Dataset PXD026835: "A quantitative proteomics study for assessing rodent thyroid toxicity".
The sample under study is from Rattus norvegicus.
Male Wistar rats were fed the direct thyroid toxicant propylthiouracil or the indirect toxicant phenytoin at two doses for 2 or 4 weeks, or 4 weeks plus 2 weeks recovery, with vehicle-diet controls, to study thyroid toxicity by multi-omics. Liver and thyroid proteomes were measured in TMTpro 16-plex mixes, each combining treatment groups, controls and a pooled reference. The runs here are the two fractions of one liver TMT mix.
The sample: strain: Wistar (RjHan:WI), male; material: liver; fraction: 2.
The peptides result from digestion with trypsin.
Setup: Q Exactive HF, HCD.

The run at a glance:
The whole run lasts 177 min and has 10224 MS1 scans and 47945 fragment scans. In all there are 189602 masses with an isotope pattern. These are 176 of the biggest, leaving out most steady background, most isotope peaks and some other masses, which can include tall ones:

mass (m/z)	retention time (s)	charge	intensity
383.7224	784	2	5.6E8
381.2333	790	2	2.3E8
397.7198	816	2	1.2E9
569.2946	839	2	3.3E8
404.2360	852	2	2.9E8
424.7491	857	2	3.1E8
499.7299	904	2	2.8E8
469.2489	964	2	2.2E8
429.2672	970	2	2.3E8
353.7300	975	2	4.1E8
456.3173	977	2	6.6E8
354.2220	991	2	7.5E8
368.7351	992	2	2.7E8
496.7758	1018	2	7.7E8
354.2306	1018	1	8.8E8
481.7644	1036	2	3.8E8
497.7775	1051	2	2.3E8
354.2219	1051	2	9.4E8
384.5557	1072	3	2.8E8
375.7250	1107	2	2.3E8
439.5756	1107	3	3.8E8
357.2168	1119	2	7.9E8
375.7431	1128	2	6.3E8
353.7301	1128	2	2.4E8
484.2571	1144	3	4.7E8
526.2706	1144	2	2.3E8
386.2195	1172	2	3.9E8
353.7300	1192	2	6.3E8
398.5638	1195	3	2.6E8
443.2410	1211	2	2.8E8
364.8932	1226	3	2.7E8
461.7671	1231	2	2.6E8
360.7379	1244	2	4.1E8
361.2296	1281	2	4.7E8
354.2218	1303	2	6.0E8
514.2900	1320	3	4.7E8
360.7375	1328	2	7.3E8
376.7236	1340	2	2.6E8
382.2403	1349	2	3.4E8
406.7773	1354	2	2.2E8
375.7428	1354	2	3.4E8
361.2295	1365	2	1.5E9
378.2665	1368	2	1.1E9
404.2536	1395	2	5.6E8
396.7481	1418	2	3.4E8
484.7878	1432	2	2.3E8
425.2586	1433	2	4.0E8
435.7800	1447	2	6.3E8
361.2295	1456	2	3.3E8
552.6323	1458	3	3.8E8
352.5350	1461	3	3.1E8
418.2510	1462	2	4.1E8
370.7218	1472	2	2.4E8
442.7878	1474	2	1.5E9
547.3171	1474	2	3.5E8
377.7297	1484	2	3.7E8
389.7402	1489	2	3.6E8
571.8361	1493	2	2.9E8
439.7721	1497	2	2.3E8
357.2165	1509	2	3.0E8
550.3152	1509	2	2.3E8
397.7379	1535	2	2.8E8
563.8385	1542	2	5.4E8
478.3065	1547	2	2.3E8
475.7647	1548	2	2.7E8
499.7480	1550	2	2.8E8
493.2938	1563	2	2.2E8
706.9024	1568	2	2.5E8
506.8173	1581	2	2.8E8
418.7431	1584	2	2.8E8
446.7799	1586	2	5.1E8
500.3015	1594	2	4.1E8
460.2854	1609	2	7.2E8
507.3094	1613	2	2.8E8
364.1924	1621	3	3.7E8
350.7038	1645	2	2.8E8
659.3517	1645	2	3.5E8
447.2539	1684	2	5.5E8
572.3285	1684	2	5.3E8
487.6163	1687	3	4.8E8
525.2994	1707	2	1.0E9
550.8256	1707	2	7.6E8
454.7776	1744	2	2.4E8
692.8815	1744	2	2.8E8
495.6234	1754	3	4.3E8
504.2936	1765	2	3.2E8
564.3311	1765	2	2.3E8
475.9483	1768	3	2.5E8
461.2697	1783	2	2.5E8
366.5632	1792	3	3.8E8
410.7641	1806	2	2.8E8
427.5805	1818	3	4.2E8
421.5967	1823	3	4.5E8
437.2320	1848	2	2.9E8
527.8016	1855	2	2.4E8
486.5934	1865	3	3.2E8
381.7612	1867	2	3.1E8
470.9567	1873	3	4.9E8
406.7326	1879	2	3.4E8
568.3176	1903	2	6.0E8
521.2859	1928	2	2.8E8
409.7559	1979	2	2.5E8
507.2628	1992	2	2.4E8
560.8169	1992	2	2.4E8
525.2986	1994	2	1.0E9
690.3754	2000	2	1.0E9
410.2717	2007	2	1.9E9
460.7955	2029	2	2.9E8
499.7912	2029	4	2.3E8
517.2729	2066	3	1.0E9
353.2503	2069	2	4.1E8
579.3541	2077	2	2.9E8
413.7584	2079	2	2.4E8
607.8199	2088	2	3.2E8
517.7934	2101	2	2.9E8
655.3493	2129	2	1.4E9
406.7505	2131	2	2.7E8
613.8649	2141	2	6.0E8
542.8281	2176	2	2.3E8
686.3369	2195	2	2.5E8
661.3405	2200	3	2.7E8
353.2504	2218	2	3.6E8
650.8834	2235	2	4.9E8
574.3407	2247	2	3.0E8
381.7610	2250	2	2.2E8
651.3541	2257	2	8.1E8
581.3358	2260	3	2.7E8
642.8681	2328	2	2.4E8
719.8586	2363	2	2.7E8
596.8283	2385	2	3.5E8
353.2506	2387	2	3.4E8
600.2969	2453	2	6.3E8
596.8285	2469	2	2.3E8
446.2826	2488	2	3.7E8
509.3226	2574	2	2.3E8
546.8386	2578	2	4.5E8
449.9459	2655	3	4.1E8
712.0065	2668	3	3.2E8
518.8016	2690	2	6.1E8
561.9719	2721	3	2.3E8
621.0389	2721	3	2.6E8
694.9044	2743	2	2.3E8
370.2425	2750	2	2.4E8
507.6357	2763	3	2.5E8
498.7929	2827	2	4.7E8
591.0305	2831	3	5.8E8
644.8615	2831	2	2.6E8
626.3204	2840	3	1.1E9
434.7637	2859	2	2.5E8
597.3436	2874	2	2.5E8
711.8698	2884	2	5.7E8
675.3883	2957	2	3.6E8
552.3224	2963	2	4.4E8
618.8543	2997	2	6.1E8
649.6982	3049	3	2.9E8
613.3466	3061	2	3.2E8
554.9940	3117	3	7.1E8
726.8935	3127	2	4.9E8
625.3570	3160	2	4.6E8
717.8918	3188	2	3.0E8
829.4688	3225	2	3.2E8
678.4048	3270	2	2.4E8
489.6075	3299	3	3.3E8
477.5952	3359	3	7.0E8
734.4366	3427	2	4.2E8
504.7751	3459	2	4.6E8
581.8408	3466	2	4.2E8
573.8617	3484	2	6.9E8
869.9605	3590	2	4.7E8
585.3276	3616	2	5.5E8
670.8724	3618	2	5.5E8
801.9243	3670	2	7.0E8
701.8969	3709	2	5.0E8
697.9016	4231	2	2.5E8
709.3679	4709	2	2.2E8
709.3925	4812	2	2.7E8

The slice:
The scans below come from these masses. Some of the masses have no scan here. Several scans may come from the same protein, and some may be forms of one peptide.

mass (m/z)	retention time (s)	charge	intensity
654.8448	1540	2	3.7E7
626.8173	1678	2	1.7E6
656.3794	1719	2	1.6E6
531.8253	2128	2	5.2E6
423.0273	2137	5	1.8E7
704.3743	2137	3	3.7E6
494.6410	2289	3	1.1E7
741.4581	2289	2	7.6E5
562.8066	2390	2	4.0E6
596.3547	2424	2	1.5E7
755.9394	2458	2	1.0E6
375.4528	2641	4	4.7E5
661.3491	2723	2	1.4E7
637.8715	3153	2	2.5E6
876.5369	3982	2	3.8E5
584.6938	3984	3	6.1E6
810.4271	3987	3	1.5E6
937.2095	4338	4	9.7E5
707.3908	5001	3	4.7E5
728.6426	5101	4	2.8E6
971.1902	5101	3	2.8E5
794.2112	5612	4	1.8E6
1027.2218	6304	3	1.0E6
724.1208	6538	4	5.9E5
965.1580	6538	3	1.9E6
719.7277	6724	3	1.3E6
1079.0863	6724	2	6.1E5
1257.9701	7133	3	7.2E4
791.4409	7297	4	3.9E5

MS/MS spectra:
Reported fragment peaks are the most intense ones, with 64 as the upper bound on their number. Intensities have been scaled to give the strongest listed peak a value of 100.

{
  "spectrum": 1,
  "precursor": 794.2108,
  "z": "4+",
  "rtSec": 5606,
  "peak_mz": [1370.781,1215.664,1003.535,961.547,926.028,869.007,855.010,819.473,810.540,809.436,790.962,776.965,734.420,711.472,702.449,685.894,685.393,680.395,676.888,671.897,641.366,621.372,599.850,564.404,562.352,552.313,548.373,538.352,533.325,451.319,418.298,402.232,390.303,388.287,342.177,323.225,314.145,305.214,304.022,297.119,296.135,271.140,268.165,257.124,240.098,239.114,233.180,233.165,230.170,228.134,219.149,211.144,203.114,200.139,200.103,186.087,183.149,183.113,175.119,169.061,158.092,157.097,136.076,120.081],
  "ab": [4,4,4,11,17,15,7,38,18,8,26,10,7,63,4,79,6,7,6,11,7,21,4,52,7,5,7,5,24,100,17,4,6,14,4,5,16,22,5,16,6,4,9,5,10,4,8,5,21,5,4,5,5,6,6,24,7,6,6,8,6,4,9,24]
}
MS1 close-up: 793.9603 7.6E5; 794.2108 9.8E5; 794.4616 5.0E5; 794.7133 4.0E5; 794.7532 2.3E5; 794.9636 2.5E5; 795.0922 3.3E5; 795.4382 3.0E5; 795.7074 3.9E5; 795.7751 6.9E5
Top hit: (tmtpro)-IDFEK(tmtpro)EPLGVNAQGQQVFLK(tmtpro) with an M+1 precursor (98%)
Source protein: Cytoplasmic aconitate hydratase (Aco1, Q63270)
Assignments: 120.081 F immonium, 157.097 int(GV), 158.092 int(NA-CO), 183.149 int(PL-CO), 186.087 int(NA), 200.103 int(AQ), 200.139 int(QV-CO), 211.144 int(PL), 228.134 int(QV), 257.124 int(QQ), 268.165 int(PLG), 271.140 int(GVN), 305.214 whole tag, 314.145 int(NAQ), 342.177 int(GVNA), 390.303 a_1, 418.298 b_1, 451.319 y_1, 533.325 b_2, 552.313 int(PLGVNA), 562.352 int(EK(tmtpro)), 564.404 y_2, 621.372 b_5++, 676.888 b_6-H2O++, 680.395 b_3, 685.894 b_6++, 711.472 y_3, 734.420 b_7++, 790.962 b_8++, 809.436 b_4, 810.540 y_4, 819.473 b_9++, 869.007 b_10++, 926.028 b_11++, 961.547 b_12++, 1370.781 b_6

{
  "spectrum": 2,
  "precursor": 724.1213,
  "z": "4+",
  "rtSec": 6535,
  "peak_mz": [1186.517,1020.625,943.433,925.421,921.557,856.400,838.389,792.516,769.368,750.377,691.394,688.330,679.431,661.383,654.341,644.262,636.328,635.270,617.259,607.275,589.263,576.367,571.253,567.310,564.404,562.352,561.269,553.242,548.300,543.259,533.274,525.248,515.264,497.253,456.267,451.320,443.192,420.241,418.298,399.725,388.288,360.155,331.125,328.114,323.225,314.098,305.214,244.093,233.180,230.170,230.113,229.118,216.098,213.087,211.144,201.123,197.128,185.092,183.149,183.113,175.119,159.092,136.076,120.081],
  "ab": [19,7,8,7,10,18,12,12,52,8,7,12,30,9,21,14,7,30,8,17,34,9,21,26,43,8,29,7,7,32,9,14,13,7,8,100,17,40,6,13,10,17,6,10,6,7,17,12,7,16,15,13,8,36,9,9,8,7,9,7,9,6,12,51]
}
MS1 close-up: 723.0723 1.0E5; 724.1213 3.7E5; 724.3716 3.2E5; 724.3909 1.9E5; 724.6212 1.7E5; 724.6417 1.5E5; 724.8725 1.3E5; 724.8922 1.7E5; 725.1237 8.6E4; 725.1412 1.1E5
Top hit: (tmtpro)-DFSDSSQDPDFTQVVELDLK(tmtpro) (99%)
Source protein: Cytoplasmic aconitate hydratase (Aco1, Q63270)
Assignments: 120.081 F immonium, 185.092 int(DP-CO), 201.123 int(VE-CO), 213.087 int(DP), 216.098 int(SQ), 229.118 int(VE), 230.113 int(TQ), 244.093 int(QD), 305.214 whole tag, 328.114 int(DPD), 331.125 int(SQD), 360.155 int(PDF), 420.241 b_1, 451.320 y_1, 564.404 y_2, 567.310 b_2, 589.263 int(PDFTQ), 636.328 b_3-H2O, 654.341 b_3, 679.431 y_3, 688.330 int(PDFTQV), 769.368 b_4, 792.516 y_4, 838.389 b_5-H2O, 856.400 b_5, 921.557 y_5, 925.421 b_6-H2O, 943.433 b_6, 1020.625 y_6, 1186.517 b_8

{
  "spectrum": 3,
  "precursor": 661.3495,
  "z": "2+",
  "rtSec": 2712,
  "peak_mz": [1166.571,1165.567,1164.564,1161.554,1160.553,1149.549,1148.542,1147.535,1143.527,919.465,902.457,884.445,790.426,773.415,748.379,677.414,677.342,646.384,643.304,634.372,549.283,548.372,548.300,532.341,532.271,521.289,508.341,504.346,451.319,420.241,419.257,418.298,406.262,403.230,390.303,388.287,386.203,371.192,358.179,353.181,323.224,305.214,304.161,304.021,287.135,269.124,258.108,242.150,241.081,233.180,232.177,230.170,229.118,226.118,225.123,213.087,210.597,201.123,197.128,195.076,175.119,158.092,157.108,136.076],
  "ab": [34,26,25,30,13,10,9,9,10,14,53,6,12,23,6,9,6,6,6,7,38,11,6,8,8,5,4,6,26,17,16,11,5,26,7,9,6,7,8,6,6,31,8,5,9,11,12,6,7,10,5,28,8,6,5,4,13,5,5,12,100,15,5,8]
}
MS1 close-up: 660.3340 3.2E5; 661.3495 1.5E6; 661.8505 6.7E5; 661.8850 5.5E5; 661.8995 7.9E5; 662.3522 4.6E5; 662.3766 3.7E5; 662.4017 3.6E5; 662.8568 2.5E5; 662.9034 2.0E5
Top hit: (tmtpro)-DEIQEVER (99%)
Source protein: Cytoplasmic aconitate hydratase (Aco1, Q63270)
Assignments: 157.108 y_1-H2O, 158.092 y_1-NH3, 175.119 y_1, 201.123 int(EV-CO), 229.118 int(EV), 242.150 int(IQ), 258.108 int(QE), 287.135 y_2-NH3, 304.161 y_2, 305.214 whole tag, 353.181 int(EIQ-H2O), 371.192 int(EIQ), 386.203 y_3-NH3, 403.230 y_3, 420.241 b_1, 521.289 a_2, 532.271 y_4, 549.283 b_2, 634.372 a_3, 643.304 y_5-NH3, 773.415 y_6, 790.426 b_4, 884.445 y_7-H2O, 902.457 y_7, 919.465 b_5

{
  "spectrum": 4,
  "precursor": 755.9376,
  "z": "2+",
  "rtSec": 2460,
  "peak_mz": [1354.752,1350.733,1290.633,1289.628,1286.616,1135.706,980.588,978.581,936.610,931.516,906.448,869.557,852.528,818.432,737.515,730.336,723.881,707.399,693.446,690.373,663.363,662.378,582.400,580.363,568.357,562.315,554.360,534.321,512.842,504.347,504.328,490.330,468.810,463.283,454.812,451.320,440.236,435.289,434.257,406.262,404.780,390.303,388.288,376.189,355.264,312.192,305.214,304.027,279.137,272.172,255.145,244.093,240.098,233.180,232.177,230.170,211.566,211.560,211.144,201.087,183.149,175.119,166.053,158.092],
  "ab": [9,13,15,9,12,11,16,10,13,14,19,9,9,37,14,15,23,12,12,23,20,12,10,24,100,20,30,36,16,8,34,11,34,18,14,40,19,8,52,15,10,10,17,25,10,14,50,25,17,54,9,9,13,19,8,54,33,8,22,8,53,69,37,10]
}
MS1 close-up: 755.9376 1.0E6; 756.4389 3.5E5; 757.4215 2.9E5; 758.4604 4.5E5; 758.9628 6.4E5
Top hit: (tmtpro)-EQQQIEK(tmtpro) (99%)
Source protein: Structural maintenance of chromosomes protein 1A (Smc1a, Q9Z1M9)
Assignments: 305.214 whole tag, 406.262 a_1, 434.257 b_1, 451.320 y_1, 534.321 a_2, 562.315 b_2, 580.363 y_2, 662.378 a_3, 690.373 b_3, 693.446 y_3, 818.432 b_4, 931.516 b_5

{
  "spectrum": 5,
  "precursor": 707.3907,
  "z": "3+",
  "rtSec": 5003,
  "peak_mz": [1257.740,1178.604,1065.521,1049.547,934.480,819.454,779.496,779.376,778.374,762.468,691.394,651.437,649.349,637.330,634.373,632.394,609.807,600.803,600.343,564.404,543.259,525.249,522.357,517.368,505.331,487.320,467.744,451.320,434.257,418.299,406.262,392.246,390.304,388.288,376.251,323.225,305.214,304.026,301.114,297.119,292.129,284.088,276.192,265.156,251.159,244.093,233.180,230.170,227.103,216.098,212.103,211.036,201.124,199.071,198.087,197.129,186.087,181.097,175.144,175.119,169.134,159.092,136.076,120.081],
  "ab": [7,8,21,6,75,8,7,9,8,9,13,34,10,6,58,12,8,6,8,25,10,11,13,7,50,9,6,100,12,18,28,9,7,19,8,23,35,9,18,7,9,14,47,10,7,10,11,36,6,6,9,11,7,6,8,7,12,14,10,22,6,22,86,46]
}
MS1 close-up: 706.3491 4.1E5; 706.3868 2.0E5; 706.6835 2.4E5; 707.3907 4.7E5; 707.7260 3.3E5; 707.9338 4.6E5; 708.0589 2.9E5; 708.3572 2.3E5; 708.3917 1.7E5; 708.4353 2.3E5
Top hit: (tmtpro)-TVEGQDMLYQSLK(tmtpro) (99%)
Source protein: AP-1 complex subunit beta-1 (Ap1b1, P52303)
Assignments: 136.076 Y immonium, 186.087 int(GQ), 198.087 int(QS-H2O), 201.124 int(SL), 216.098 int(QS), 244.093 int(QD), 292.129 int(YQ), 301.114 int(GQD), 305.214 whole tag, 406.262 b_1, 451.320 y_1, 487.320 b_2-H2O, 505.331 b_2, 564.404 y_2, 634.373 b_3, 651.437 y_3, 691.394 b_4, 762.468 y_4-NH3, 779.496 y_4, 819.454 b_5, 934.480 b_6, 1065.521 b_7, 1178.604 b_8

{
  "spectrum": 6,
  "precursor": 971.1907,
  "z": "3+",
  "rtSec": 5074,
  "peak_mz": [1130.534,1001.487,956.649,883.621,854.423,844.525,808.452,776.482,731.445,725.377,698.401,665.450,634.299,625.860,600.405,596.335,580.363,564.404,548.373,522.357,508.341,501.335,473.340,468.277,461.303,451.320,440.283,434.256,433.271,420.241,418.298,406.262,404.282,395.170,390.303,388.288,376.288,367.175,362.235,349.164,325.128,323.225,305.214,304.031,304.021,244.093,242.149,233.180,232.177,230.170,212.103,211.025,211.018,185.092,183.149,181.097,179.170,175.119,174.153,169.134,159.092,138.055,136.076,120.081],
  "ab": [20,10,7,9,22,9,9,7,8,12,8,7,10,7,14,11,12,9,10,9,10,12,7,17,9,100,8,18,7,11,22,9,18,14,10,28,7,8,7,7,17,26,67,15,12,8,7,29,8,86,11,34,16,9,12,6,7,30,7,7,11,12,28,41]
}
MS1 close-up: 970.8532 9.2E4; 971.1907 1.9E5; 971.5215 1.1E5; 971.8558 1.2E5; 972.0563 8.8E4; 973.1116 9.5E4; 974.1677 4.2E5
Top hit: (tmtpro)-YQEEFEHFQQELDK(tmtpro)K(tmtpro) with an M+1 precursor (98%)
Source protein: Protein ERGIC-53 (Lman1, Q62902)
Assignments: 120.081 F immonium, 136.076 Y immonium, 305.214 whole tag, 440.283 a_1, 451.320 y_1, 468.277 b_1, 596.335 b_2, 634.299 b_7++, 725.377 b_3, 854.423 b_4, 883.621 y_2, 1001.487 b_5, 1130.534 b_6

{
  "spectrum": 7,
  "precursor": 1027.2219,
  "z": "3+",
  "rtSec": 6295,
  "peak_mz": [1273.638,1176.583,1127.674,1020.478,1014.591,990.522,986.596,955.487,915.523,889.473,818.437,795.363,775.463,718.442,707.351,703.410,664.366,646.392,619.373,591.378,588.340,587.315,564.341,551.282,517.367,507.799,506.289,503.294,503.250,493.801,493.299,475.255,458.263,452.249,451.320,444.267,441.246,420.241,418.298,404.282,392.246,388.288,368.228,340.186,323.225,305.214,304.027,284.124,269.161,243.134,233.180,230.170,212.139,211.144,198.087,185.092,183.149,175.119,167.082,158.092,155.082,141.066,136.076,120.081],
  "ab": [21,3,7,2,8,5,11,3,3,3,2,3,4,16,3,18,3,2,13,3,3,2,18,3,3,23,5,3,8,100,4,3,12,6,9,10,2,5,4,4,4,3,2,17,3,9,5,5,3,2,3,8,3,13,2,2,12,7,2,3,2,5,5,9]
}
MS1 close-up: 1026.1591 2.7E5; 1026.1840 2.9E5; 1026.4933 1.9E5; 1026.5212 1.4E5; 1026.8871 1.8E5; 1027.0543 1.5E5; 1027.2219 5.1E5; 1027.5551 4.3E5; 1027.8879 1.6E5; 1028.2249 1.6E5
Top hit: (tmtpro)-SNLVGM(ox)GVIPLEYLPGETADSLGLTGR (90%)
Source protein: Cytoplasmic aconitate hydratase (Aco1, Q63270)
Assignments: 136.076 Y immonium, 158.092 y_1-NH3, 175.119 y_1, 284.124 int(PGE), 305.214 whole tag, 340.186 int(PLE), 392.246 b_1, 503.250 int(PLEY), 503.294 y_5, 506.289 b_2, 551.282 y_11-H2O++, 591.378 a_3, 619.373 b_3, 703.410 y_7, 718.442 b_4, 775.463 b_5, 818.437 y_8, 889.473 y_9, 915.523 b_7-CH4SO, 990.522 y_10, 1014.591 b_8-CH4SO, 1127.674 b_9-CH4SO, 1176.583 y_12, 1273.638 y_13

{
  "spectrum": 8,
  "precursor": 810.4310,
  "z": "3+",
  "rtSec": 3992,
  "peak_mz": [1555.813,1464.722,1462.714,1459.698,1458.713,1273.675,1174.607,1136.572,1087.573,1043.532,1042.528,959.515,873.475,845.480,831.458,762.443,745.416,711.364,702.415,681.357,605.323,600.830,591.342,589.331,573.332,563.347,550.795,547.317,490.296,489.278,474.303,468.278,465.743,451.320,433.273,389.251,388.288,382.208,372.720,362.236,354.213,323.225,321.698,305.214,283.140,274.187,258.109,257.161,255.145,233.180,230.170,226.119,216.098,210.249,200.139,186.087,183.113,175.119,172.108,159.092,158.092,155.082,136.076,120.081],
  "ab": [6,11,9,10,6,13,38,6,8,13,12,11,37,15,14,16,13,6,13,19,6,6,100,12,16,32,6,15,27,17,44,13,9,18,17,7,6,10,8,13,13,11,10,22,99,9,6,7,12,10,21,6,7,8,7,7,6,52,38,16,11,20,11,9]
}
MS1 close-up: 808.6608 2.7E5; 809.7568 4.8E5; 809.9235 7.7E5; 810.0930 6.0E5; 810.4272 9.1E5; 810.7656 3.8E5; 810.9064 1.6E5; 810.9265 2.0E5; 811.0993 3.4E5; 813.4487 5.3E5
Top hit: (tmtpro)-GAGTPGQPGQVSQQELDTVVR with an M+1 precursor (99%)
Source protein: Protein ERGIC-53 (Lman1, Q62902)
Assignments: 155.082 int(PG), 158.092 y_1-NH3, 175.119 y_1, 186.087 int(GQ), 216.098 int(SQ), 226.119 int(QP), 257.161 y_2-NH3, 258.109 int(QE), 274.187 y_2, 283.140 int(PGQ), 305.214 whole tag, 362.236 b_1, 382.208 int(PGQV), 433.273 b_2, 474.303 y_4, 490.296 b_3, 563.347 a_4, 573.332 b_4-H2O, 589.331 y_5, 591.342 b_4, 702.415 y_6, 745.416 b_6, 831.458 y_7, 845.480 a_7, 873.475 b_7, 959.515 y_8, 1087.573 y_9, 1174.607 y_10, 1273.675 y_11, 1555.813 y_14

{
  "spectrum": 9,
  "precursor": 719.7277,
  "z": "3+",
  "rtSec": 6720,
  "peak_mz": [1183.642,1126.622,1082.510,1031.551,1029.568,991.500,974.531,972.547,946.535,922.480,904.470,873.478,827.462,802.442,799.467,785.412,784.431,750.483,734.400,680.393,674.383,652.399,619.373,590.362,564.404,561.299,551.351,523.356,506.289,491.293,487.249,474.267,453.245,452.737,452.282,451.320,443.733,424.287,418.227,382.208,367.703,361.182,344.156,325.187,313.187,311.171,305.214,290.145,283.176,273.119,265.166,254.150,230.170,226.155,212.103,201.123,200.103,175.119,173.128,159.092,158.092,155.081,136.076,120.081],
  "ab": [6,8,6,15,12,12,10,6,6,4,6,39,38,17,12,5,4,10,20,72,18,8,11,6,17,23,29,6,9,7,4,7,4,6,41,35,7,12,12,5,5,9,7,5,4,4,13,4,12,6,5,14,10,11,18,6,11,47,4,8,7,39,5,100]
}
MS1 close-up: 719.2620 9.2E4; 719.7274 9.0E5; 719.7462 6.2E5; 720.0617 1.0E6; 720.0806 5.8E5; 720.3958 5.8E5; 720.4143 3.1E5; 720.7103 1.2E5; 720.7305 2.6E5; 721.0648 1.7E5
Top hit: (tmtpro)-FVEFFGPGVAQLSIADR (99%)
Source protein: Cytoplasmic aconitate hydratase (Aco1, Q63270)
Assignments: 120.081 F immonium, 155.081 int(GP), 158.092 y_1-NH3, 173.128 int(LS-CO), 175.119 y_1, 200.103 int(AQ), 201.123 int(LS), 212.103 int(GPG), 254.150 int(PGV), 273.119 y_2-NH3, 290.145 y_2, 305.214 whole tag, 311.171 int(GPGV), 313.187 int(AQL), 325.187 int(PGVA), 344.156 y_3-NH3, 361.182 y_3, 424.287 a_1, 452.282 b_1, 453.245 int(PGVAQ), 474.267 y_4, 523.356 a_2, 551.351 b_2, 561.299 y_5, 652.399 a_3, 674.383 y_6, 680.393 b_3, 784.431 y_7-H2O, 785.412 y_7-NH3, 799.467 a_4, 802.442 y_7, 827.462 b_4, 873.478 y_8, 946.535 a_5, 972.547 y_9, 974.531 b_5, 1029.568 y_10, 1031.551 b_6, 1126.622 y_11, 1183.642 y_12

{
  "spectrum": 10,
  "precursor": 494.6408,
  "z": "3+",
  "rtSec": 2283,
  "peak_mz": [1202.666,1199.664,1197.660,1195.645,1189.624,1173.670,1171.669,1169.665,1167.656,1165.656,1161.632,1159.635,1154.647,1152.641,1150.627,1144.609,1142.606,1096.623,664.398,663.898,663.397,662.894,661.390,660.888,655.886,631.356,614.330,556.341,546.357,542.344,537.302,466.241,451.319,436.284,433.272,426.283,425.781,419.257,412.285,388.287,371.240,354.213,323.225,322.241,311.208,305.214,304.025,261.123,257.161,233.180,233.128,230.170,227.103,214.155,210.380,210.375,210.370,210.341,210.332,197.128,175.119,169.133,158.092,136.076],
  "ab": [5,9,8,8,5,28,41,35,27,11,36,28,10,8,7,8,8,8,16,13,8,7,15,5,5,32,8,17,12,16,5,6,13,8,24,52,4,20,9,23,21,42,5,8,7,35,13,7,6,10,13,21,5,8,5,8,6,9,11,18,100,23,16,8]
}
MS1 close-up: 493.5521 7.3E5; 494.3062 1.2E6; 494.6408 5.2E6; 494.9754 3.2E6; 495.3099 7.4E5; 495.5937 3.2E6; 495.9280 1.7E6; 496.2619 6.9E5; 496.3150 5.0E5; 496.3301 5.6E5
Top hit: (tmtpro)-NK(tmtpro)PYPVR (95%)
Source protein: Protein ERGIC-53 (Lman1, Q62902)
Assignments: 136.076 Y immonium, 158.092 y_1-NH3, 175.119 y_1, 257.161 y_2-NH3, 305.214 whole tag, 354.213 y_3-NH3, 371.240 y_3, 419.257 b_1, 426.283 b_2++, 556.341 b_4++, 614.330 y_5-NH3, 631.356 y_5

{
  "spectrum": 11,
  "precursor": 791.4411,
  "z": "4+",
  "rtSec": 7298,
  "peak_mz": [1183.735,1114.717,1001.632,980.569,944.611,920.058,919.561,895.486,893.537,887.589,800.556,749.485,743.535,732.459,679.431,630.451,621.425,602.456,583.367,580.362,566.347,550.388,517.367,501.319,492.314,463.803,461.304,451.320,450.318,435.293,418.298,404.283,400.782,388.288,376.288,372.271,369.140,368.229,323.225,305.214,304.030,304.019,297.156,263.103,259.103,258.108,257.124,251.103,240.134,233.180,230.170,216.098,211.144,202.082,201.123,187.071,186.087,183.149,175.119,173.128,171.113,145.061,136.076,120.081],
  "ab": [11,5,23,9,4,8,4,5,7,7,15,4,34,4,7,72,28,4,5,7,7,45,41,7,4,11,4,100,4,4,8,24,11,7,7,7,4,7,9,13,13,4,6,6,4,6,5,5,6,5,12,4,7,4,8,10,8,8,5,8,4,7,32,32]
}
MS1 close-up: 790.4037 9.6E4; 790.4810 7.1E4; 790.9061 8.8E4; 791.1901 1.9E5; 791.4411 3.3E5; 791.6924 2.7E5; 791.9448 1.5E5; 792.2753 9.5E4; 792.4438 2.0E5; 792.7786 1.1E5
Top hit: not identified

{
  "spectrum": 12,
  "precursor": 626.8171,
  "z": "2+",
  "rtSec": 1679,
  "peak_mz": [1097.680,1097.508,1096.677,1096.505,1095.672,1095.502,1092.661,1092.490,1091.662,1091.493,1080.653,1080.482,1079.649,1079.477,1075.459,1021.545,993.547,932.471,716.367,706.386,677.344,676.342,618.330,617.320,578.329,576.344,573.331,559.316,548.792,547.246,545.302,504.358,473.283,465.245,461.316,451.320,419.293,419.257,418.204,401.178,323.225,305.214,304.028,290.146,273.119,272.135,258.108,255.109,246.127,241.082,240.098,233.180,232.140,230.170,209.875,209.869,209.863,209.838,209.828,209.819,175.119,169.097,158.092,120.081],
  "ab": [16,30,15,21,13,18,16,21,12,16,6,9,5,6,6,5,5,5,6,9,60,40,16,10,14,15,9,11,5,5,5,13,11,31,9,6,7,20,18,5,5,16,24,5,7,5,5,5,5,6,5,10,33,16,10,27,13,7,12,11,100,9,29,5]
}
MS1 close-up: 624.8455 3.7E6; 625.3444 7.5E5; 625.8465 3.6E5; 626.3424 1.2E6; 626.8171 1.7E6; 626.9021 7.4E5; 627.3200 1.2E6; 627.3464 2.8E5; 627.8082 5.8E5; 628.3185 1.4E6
Top hit: (tmtpro)-C(cam)IQEQDR (99%)
Source protein: Kalirin (Kalrn, P97924)
Assignments: 158.092 y_1-NH3, 175.119 y_1, 272.135 y_2-H2O, 273.119 y_2-NH3, 290.146 y_2, 305.214 whole tag, 401.178 y_3-NH3, 418.204 y_3, 465.245 b_1, 547.246 y_4, 578.329 b_2, 706.386 b_3

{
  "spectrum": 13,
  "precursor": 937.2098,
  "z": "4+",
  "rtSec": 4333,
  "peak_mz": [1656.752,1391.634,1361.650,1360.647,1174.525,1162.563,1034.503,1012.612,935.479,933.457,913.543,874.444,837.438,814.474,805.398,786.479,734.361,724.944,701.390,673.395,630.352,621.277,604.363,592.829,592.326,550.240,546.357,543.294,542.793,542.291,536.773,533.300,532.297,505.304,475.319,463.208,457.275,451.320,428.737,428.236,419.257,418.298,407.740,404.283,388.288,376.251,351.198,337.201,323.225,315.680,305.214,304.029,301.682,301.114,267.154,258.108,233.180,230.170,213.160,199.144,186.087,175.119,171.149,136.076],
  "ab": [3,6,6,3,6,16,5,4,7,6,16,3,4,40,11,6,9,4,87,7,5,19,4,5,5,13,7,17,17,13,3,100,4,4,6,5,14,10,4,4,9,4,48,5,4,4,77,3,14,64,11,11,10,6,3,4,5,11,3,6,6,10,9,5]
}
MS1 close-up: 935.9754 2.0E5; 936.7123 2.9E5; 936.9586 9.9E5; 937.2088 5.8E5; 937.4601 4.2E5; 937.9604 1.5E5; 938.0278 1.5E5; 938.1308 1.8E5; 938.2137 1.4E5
Top hit: (tmtpro)-NNPAIVVVGNN(deam)GQINYDHQNDGATQALASC(cam)QR with an M+2 precursor (45%) or (tmtpro)-NNPAIVVVGNNGQIN(deam)YDHQNDGATQALASC(cam)QR with an M+2 precursor (25%) or (tmtpro)-NNPAIVVVGNNGQ(deam)INYDHQNDGATQALASC(cam)QR with an M+2 precursor (10%) or (tmtpro)-NNPAIVVVGN(deam)NGQINYDHQNDGATQALASC(cam)QR with an M+2 precursor (10%)
Source protein: Protein ERGIC-53 (Lman1, Q62902)
Assignments (top candidate): 136.076 Y immonium, 171.149 int(VV-CO), 175.119 y_1, 186.087 int(GQ), 199.144 int(VV), 213.160 int(IV), 301.114 int(N(deam)GQ), 305.214 whole tag, 419.257 b_1, 463.208 y_3, 505.304 a_2, 533.300 b_2, 550.240 y_4, 621.277 y_5, 630.352 b_3, 673.395 a_4, 701.390 b_4, 734.361 y_6, 786.479 a_5, 805.398 y_7, 814.474 b_5, 913.543 b_6, 933.457 y_8, 1012.612 b_7, 1034.503 y_9, 1162.563 y_11, 1391.634 y_13, 1656.752 y_15

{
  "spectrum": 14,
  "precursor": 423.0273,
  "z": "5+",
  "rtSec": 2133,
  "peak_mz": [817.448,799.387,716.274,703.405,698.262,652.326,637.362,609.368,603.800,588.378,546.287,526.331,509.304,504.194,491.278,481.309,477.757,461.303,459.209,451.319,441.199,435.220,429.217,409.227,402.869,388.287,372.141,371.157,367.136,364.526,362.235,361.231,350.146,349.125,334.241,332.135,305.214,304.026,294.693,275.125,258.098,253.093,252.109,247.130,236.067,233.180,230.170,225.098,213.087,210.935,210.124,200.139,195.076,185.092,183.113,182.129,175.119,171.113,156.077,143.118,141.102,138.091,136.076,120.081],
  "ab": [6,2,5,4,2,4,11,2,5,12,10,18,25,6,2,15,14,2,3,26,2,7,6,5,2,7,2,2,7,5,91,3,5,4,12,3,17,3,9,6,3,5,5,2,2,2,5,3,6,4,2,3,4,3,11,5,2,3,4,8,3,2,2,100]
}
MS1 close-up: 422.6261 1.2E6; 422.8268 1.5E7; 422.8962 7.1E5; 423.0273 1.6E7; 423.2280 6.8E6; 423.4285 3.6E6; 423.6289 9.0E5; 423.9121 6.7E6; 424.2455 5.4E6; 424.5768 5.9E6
Top hit: (tmtpro)-GFQVAPDHHNDHK(tmtpro) with an M+1 precursor (99%)
Source protein: Cytoplasmic aconitate hydratase (Aco1, Q63270)
Assignments: 120.081 F immonium, 143.118 int(VA-CO), 171.113 int(VA), 185.092 int(PD-CO), 213.087 int(PD), 225.098 int(DH-CO), 247.130 int(HH-CO), 252.109 int(HN), 253.093 int(DH), 275.125 int(HH), 294.693 y_2++, 305.214 whole tag, 334.241 a_1, 350.146 int(PDH), 362.235 b_1, 364.526 y_6+++, 367.136 int(HND), 402.869 y_7+++, 409.227 y_4++, 435.220 y_8+++, 451.319 y_1, 477.757 y_5++, 481.309 a_2, 504.194 int(DHHN), 509.304 b_2, 546.287 y_6++, 588.378 y_2, 603.800 y_7++, 609.368 a_3, 637.362 b_3, 652.326 y_8++, 703.405 y_3, 716.274 int(PDHHND), 817.448 y_4

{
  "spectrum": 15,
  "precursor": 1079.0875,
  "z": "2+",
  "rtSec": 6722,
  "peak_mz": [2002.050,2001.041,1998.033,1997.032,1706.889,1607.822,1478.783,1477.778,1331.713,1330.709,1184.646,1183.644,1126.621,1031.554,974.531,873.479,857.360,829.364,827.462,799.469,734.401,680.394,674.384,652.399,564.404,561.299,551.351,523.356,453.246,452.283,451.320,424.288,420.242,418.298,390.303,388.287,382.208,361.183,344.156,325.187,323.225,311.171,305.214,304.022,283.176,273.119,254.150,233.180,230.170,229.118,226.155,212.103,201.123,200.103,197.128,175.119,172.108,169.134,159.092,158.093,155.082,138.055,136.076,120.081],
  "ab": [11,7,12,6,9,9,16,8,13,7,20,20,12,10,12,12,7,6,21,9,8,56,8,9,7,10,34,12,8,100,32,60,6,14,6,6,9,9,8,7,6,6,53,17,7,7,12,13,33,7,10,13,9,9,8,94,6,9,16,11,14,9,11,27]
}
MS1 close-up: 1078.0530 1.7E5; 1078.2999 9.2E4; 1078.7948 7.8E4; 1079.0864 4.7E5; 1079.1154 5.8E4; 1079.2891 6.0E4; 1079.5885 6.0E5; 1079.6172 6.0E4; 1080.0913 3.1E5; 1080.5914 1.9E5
The same neutral mass as scan 9, in a different charge state and at about the same time. Shared peaks include scan 9's b_6, y_1, y_3, y_5, y_6, y_8, y_11 and y_12.
Top hit: (tmtpro)-FVEFFGPGVAQLSIADR (99%)
Source protein: Cytoplasmic aconitate hydratase (Aco1, Q63270)
Assignments: 120.081 F immonium, 155.082 int(GP), 158.093 y_1-NH3, 172.108 int(AQ-CO), 175.119 y_1, 200.103 int(AQ), 201.123 int(LS), 212.103 int(GPG), 229.118 int(VE), 254.150 int(PGV), 273.119 y_2-NH3, 305.214 whole tag, 311.171 int(GPGV), 325.187 int(PGVA), 344.156 y_3-NH3, 361.183 y_3, 424.288 a_1, 452.283 b_1, 453.246 int(PGVAQ), 523.356 a_2, 551.351 b_2, 561.299 y_5, 652.399 a_3, 674.384 y_6, 680.394 b_3, 799.469 a_4, 827.462 b_4, 873.479 y_8, 974.531 b_5, 1031.554 b_6, 1126.621 y_11, 1183.644 y_12, 1184.646 y_12 isotope, 1330.709 y_13, 1477.778 y_14

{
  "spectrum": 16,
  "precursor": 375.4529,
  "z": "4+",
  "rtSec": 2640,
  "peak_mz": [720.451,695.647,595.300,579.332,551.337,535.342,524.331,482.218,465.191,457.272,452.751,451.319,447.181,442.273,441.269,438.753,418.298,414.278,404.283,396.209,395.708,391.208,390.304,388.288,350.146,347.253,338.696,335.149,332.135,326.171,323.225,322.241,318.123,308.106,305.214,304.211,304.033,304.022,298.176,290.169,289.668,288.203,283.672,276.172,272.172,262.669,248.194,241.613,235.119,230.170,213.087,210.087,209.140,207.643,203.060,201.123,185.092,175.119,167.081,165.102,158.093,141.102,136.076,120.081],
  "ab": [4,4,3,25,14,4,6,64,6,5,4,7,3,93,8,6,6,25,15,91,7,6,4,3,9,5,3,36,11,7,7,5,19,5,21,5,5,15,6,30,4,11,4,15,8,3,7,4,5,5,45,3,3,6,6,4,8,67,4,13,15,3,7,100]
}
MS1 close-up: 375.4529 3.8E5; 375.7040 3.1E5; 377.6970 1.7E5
Top hit: (tmtpro)-HHPDLIFC(cam)R (99%)
Source protein: PHD finger-like domain-containing protein 5A (Phf5a, P83871)
Assignments: 120.081 F immonium, 158.093 y_1-NH3, 175.119 y_1, 185.092 int(PD-CO), 213.087 int(PD), 235.119 int(HP), 241.613 y_3++, 290.169 b_2++, 305.214 whole tag, 308.106 int(FC(cam)), 318.123 y_2-NH3, 326.171 int(PDL), 335.149 y_2, 338.696 b_3++, 350.146 int(HPD), 396.209 b_4++, 414.278 a_1, 442.273 b_1, 452.751 b_5++, 465.191 y_3-NH3, 482.218 y_3, 551.337 a_2, 579.332 b_2, 595.300 y_4

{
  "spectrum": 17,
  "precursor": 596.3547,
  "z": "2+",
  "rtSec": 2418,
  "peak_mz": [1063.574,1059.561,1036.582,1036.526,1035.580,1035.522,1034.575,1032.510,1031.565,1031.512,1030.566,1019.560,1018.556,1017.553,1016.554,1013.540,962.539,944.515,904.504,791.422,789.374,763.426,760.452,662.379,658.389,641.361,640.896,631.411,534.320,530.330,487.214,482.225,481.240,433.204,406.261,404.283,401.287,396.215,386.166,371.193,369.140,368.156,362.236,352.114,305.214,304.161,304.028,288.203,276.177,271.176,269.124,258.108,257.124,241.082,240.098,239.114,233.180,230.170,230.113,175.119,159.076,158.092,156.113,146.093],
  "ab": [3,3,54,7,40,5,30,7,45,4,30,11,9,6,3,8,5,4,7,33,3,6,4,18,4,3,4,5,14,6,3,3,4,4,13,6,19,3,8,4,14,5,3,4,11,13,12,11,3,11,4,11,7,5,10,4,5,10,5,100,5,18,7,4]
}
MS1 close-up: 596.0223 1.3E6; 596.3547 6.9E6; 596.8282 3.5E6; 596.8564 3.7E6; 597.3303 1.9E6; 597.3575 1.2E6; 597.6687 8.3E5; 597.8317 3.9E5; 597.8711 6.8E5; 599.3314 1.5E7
Top hit: (tmtpro)-TQQEILR (99%)
Source protein: a variant or close relative of Protein ERGIC-53 (Lman1, Q62902)
Assignments: 158.092 y_1-NH3, 175.119 y_1, 271.176 y_2-NH3, 288.203 y_2, 305.214 whole tag, 368.156 int(QQE-H2O), 371.193 int(QEI), 386.166 int(QQE), 401.287 y_3, 406.261 b_1, 530.330 y_4, 534.320 b_2, 641.361 y_5-NH3, 658.389 y_5, 662.379 b_3, 763.426 a_4, 791.422 b_4, 904.504 b_5

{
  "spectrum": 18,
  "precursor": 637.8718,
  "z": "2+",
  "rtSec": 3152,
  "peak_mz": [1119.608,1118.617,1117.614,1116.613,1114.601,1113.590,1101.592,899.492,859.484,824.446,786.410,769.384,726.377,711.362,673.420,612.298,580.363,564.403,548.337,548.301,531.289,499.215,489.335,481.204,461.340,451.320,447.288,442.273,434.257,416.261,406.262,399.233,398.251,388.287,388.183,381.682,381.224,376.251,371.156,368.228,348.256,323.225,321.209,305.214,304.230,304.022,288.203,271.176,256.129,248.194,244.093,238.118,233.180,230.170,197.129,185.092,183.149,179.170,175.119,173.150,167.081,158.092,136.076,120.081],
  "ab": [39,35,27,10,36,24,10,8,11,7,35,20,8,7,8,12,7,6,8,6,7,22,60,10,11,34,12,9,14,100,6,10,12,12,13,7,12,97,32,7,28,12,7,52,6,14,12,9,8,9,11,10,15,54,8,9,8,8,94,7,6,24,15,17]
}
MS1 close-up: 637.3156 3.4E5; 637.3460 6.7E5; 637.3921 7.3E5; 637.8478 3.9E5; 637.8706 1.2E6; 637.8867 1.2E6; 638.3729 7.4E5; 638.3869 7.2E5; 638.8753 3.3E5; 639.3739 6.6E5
Top hit: (tmtpro)-AIPSADQIR (99%)
Source protein: Protein ERGIC-53 (Lman1, Q62902)
Assignments: 158.092 y_1-NH3, 167.081 int(PS-H2O), 175.119 y_1, 185.092 int(PS), 238.118 int(PSA-H2O), 244.093 int(DQ), 256.129 int(PSA), 271.176 y_2-NH3, 288.203 y_2, 305.214 whole tag, 348.256 a_1, 371.156 int(PSAD), 376.251 b_1, 398.251 y_3-H2O, 399.233 y_3-NH3, 416.261 y_3, 461.340 a_2, 489.335 b_2, 499.215 int(PSADQ), 531.289 y_4, 612.298 int(PSADQI), 673.420 b_4, 769.384 y_7-NH3, 786.410 y_7, 859.484 b_6, 899.492 y_8

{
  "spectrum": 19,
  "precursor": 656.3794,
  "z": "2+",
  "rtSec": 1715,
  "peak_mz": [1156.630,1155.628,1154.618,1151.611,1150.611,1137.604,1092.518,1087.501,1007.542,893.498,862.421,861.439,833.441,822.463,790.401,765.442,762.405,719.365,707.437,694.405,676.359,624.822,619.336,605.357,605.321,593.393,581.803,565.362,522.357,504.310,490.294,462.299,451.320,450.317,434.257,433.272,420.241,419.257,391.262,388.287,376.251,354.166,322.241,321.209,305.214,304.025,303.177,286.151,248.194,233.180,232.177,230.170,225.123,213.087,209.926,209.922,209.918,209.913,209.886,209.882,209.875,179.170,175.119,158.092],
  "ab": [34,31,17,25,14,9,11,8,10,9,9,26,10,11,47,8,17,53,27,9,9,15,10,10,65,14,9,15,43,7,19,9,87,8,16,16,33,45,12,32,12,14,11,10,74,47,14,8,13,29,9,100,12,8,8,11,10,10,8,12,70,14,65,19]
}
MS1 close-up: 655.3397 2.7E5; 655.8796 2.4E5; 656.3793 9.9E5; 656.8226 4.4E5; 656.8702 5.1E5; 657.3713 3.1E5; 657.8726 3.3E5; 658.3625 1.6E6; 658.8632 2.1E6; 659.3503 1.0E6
Top hit: (tmtpro)-NADNAAK(tmtpro) (99%)
Source protein: RNA transcription, translation and transport factor protein (Rtraf, A0A8I6AA36)
Assignments: 305.214 whole tag, 391.262 a_1, 419.257 b_1, 451.320 y_1, 462.299 a_2, 490.294 b_2, 522.357 y_2, 593.393 y_3, 605.321 b_3, 707.437 y_4, 719.365 b_4, 762.405 a_5, 790.401 b_5, 822.463 y_5, 833.441 a_6, 861.439 b_6, 893.498 y_6

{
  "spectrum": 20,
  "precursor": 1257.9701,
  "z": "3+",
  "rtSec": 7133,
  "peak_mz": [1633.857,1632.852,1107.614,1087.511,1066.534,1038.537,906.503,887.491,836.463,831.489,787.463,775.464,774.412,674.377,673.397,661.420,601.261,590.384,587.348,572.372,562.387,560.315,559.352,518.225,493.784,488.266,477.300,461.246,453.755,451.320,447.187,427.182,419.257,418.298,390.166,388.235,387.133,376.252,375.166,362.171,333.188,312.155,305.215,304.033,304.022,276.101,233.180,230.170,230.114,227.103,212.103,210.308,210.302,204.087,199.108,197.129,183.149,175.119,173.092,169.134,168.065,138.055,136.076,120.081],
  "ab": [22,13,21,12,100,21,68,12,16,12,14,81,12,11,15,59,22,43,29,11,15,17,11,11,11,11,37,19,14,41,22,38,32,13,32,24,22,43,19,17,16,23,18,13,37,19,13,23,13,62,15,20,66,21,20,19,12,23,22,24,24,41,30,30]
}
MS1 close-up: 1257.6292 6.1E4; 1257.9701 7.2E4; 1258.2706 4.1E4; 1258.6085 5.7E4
Top hit: (tmtpro)-ATIANMC(cam)P(ox)EYGATAAFFPVDDVSIAYLVQTGR with an M+3 precursor (85%) or (tmtpro)-ATIANMC(cam)PEYGATAAFFP(ox)VDDVSIAYLVQTGR with an M+3 precursor (5%)
These differ only in where the modification sits.
Source protein: Cytoplasmic aconitate hydratase (Aco1, Q63270)
Assignments (top candidate): 120.081 F immonium, 136.076 Y immonium, 175.119 y_1, 212.103 int(GAT-H2O), 230.114 int(GAT), 305.215 whole tag, 312.155 int(PVD), 333.188 y_3, 376.252 b_1, 427.182 int(PVDD), 461.246 y_4, 477.300 b_2, 560.315 y_5, 562.387 a_3, 572.372 b_3-H2O, 590.384 b_3, 661.420 b_4, 673.397 y_6, 775.464 b_5, 836.463 y_7, 906.503 b_6, 1038.537 a_7, 1066.534 b_7, 1107.614 y_10, 1632.852 y_15, 1633.857 y_15 isotope

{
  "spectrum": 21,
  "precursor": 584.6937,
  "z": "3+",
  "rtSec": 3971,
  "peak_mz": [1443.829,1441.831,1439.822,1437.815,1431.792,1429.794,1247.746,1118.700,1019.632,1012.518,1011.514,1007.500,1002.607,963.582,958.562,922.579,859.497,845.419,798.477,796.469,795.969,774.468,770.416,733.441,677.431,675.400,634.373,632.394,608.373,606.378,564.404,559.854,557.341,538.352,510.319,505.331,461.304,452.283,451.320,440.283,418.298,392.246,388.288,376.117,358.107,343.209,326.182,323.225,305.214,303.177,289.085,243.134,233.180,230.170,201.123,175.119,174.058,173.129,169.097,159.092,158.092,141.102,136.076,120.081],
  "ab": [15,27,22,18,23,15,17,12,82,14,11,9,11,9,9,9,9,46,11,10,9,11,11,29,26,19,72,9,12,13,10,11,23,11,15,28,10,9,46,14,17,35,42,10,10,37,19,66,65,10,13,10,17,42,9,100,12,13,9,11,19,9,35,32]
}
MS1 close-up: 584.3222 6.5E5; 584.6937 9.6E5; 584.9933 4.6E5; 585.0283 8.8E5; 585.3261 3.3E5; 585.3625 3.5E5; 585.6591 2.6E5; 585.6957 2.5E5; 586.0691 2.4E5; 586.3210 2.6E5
Top hit: (tmtpro)-SIEVPFK(tmtpro)PAR (99%)
Source protein: Cytoplasmic aconitate hydratase (Aco1, Q63270)
Assignments: 120.081 F immonium, 158.092 y_1-NH3, 175.119 y_1, 305.214 whole tag, 326.182 y_3-NH3, 343.209 y_3, 392.246 b_1, 505.331 b_2, 510.319 y_6++, 559.854 y_7++, 606.378 a_3, 634.373 b_3, 677.431 int(PFK(tmtpro)), 733.441 b_4, 922.579 y_5, 1002.607 y_6-NH3, 1019.632 y_6, 1118.700 y_7, 1247.746 y_8

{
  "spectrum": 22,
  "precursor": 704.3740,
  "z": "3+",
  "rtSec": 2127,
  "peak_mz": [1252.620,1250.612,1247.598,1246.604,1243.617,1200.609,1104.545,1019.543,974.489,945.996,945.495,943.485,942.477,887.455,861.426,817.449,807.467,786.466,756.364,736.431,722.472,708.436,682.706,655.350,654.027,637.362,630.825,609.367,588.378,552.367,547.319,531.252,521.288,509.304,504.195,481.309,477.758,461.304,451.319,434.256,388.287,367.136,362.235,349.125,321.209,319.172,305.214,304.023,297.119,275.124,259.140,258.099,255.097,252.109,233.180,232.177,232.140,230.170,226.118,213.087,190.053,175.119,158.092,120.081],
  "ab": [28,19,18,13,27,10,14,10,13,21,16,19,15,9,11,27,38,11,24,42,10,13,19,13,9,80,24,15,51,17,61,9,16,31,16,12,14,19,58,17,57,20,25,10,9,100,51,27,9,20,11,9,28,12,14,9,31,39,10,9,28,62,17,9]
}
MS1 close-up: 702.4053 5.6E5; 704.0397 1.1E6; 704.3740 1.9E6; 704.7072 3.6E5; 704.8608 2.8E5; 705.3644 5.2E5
Top hit: (tmtpro)-GFQVAPDHHNDHK(tmtpro) with an M+1 precursor (99%)
Source protein: Cytoplasmic aconitate hydratase (Aco1, Q63270)
Assignments: 120.081 F immonium, 305.214 whole tag, 362.235 b_1, 367.136 int(HND), 451.319 y_1, 477.758 y_5++, 481.309 a_2, 504.195 int(DHHN), 509.304 b_2, 588.378 y_2, 609.367 a_3, 637.362 b_3, 708.436 a_4, 736.431 b_4, 807.467 b_5, 817.449 y_4, 1019.543 b_7

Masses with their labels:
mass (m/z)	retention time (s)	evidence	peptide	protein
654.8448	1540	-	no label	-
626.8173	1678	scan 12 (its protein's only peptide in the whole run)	(tmtpro)-C(cam)IQEQDR	Kalrn (rests on one peptide)
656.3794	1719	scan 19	(tmtpro)-NADNAAK(tmtpro)	Rtraf
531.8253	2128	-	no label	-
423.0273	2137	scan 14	(tmtpro)-GFQVAPDHHNDHK(tmtpro) with an M+1 precursor	Aco1
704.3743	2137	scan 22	(tmtpro)-GFQVAPDHHNDHK(tmtpro) with an M+1 precursor	Aco1
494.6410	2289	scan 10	(tmtpro)-NK(tmtpro)PYPVR	Lman1
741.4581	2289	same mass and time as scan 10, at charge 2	(tmtpro)-NK(tmtpro)PYPVR	Lman1
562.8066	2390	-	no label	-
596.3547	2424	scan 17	(tmtpro)-TQQEILR	a variant or close relative of Lman1
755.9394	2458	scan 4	(tmtpro)-EQQQIEK(tmtpro)	Smc1a
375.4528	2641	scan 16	(tmtpro)-HHPDLIFC(cam)R	Phf5a
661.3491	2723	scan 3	(tmtpro)-DEIQEVER	Aco1
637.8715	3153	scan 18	(tmtpro)-AIPSADQIR	Lman1
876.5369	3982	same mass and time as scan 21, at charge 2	(tmtpro)-SIEVPFK(tmtpro)PAR	Aco1
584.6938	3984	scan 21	(tmtpro)-SIEVPFK(tmtpro)PAR	Aco1
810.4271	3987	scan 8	(tmtpro)-GAGTPGQPGQVSQQELDTVVR with an M+1 precursor	Lman1
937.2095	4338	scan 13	(tmtpro)-NNPAIVVVGNN(deam)GQINYDHQNDGATQALASC(cam)QR with an M+2 precursor (uncertain)	Lman1
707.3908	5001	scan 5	(tmtpro)-TVEGQDMLYQSLK(tmtpro)	Ap1b1
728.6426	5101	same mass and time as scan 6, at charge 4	(tmtpro)-YQEEFEHFQQELDK(tmtpro)K(tmtpro) with an M+1 precursor	Lman1
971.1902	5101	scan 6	(tmtpro)-YQEEFEHFQQELDK(tmtpro)K(tmtpro) with an M+1 precursor	Lman1
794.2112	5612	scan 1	(tmtpro)-IDFEK(tmtpro)EPLGVNAQGQQVFLK(tmtpro) with an M+1 precursor	Aco1
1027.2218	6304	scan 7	(tmtpro)-SNLVGM(ox)GVIPLEYLPGETADSLGLTGR	Aco1
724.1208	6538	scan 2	(tmtpro)-DFSDSSQDPDFTQVVELDLK(tmtpro)	Aco1
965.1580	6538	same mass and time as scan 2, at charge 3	(tmtpro)-DFSDSSQDPDFTQVVELDLK(tmtpro)	Aco1
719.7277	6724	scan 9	(tmtpro)-FVEFFGPGVAQLSIADR	Aco1
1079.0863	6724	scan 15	(tmtpro)-FVEFFGPGVAQLSIADR	Aco1
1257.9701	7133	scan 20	(tmtpro)-ATIANMC(cam)P(ox)EYGATAAFFPVDDVSIAYLVQTGR with an M+3 precursor (site uncertain)	Aco1
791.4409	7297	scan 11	no label	-

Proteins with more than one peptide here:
- Scans 1, 2, 3, 7, 9, 14, 15, 20, 21 and 22: 8 peptides of Cytoplasmic aconitate hydratase (Aco1, Q63270). These scans cover residues 73-82, 277-325, 345-364, 401-413, 568-587, 594-601 and 806-832 of its 889 residues.
- Scans 6, 8, 10, 13, 17 and 18: 6 peptides of Protein ERGIC-53 (Lman1, Q62902) or of its close relatives.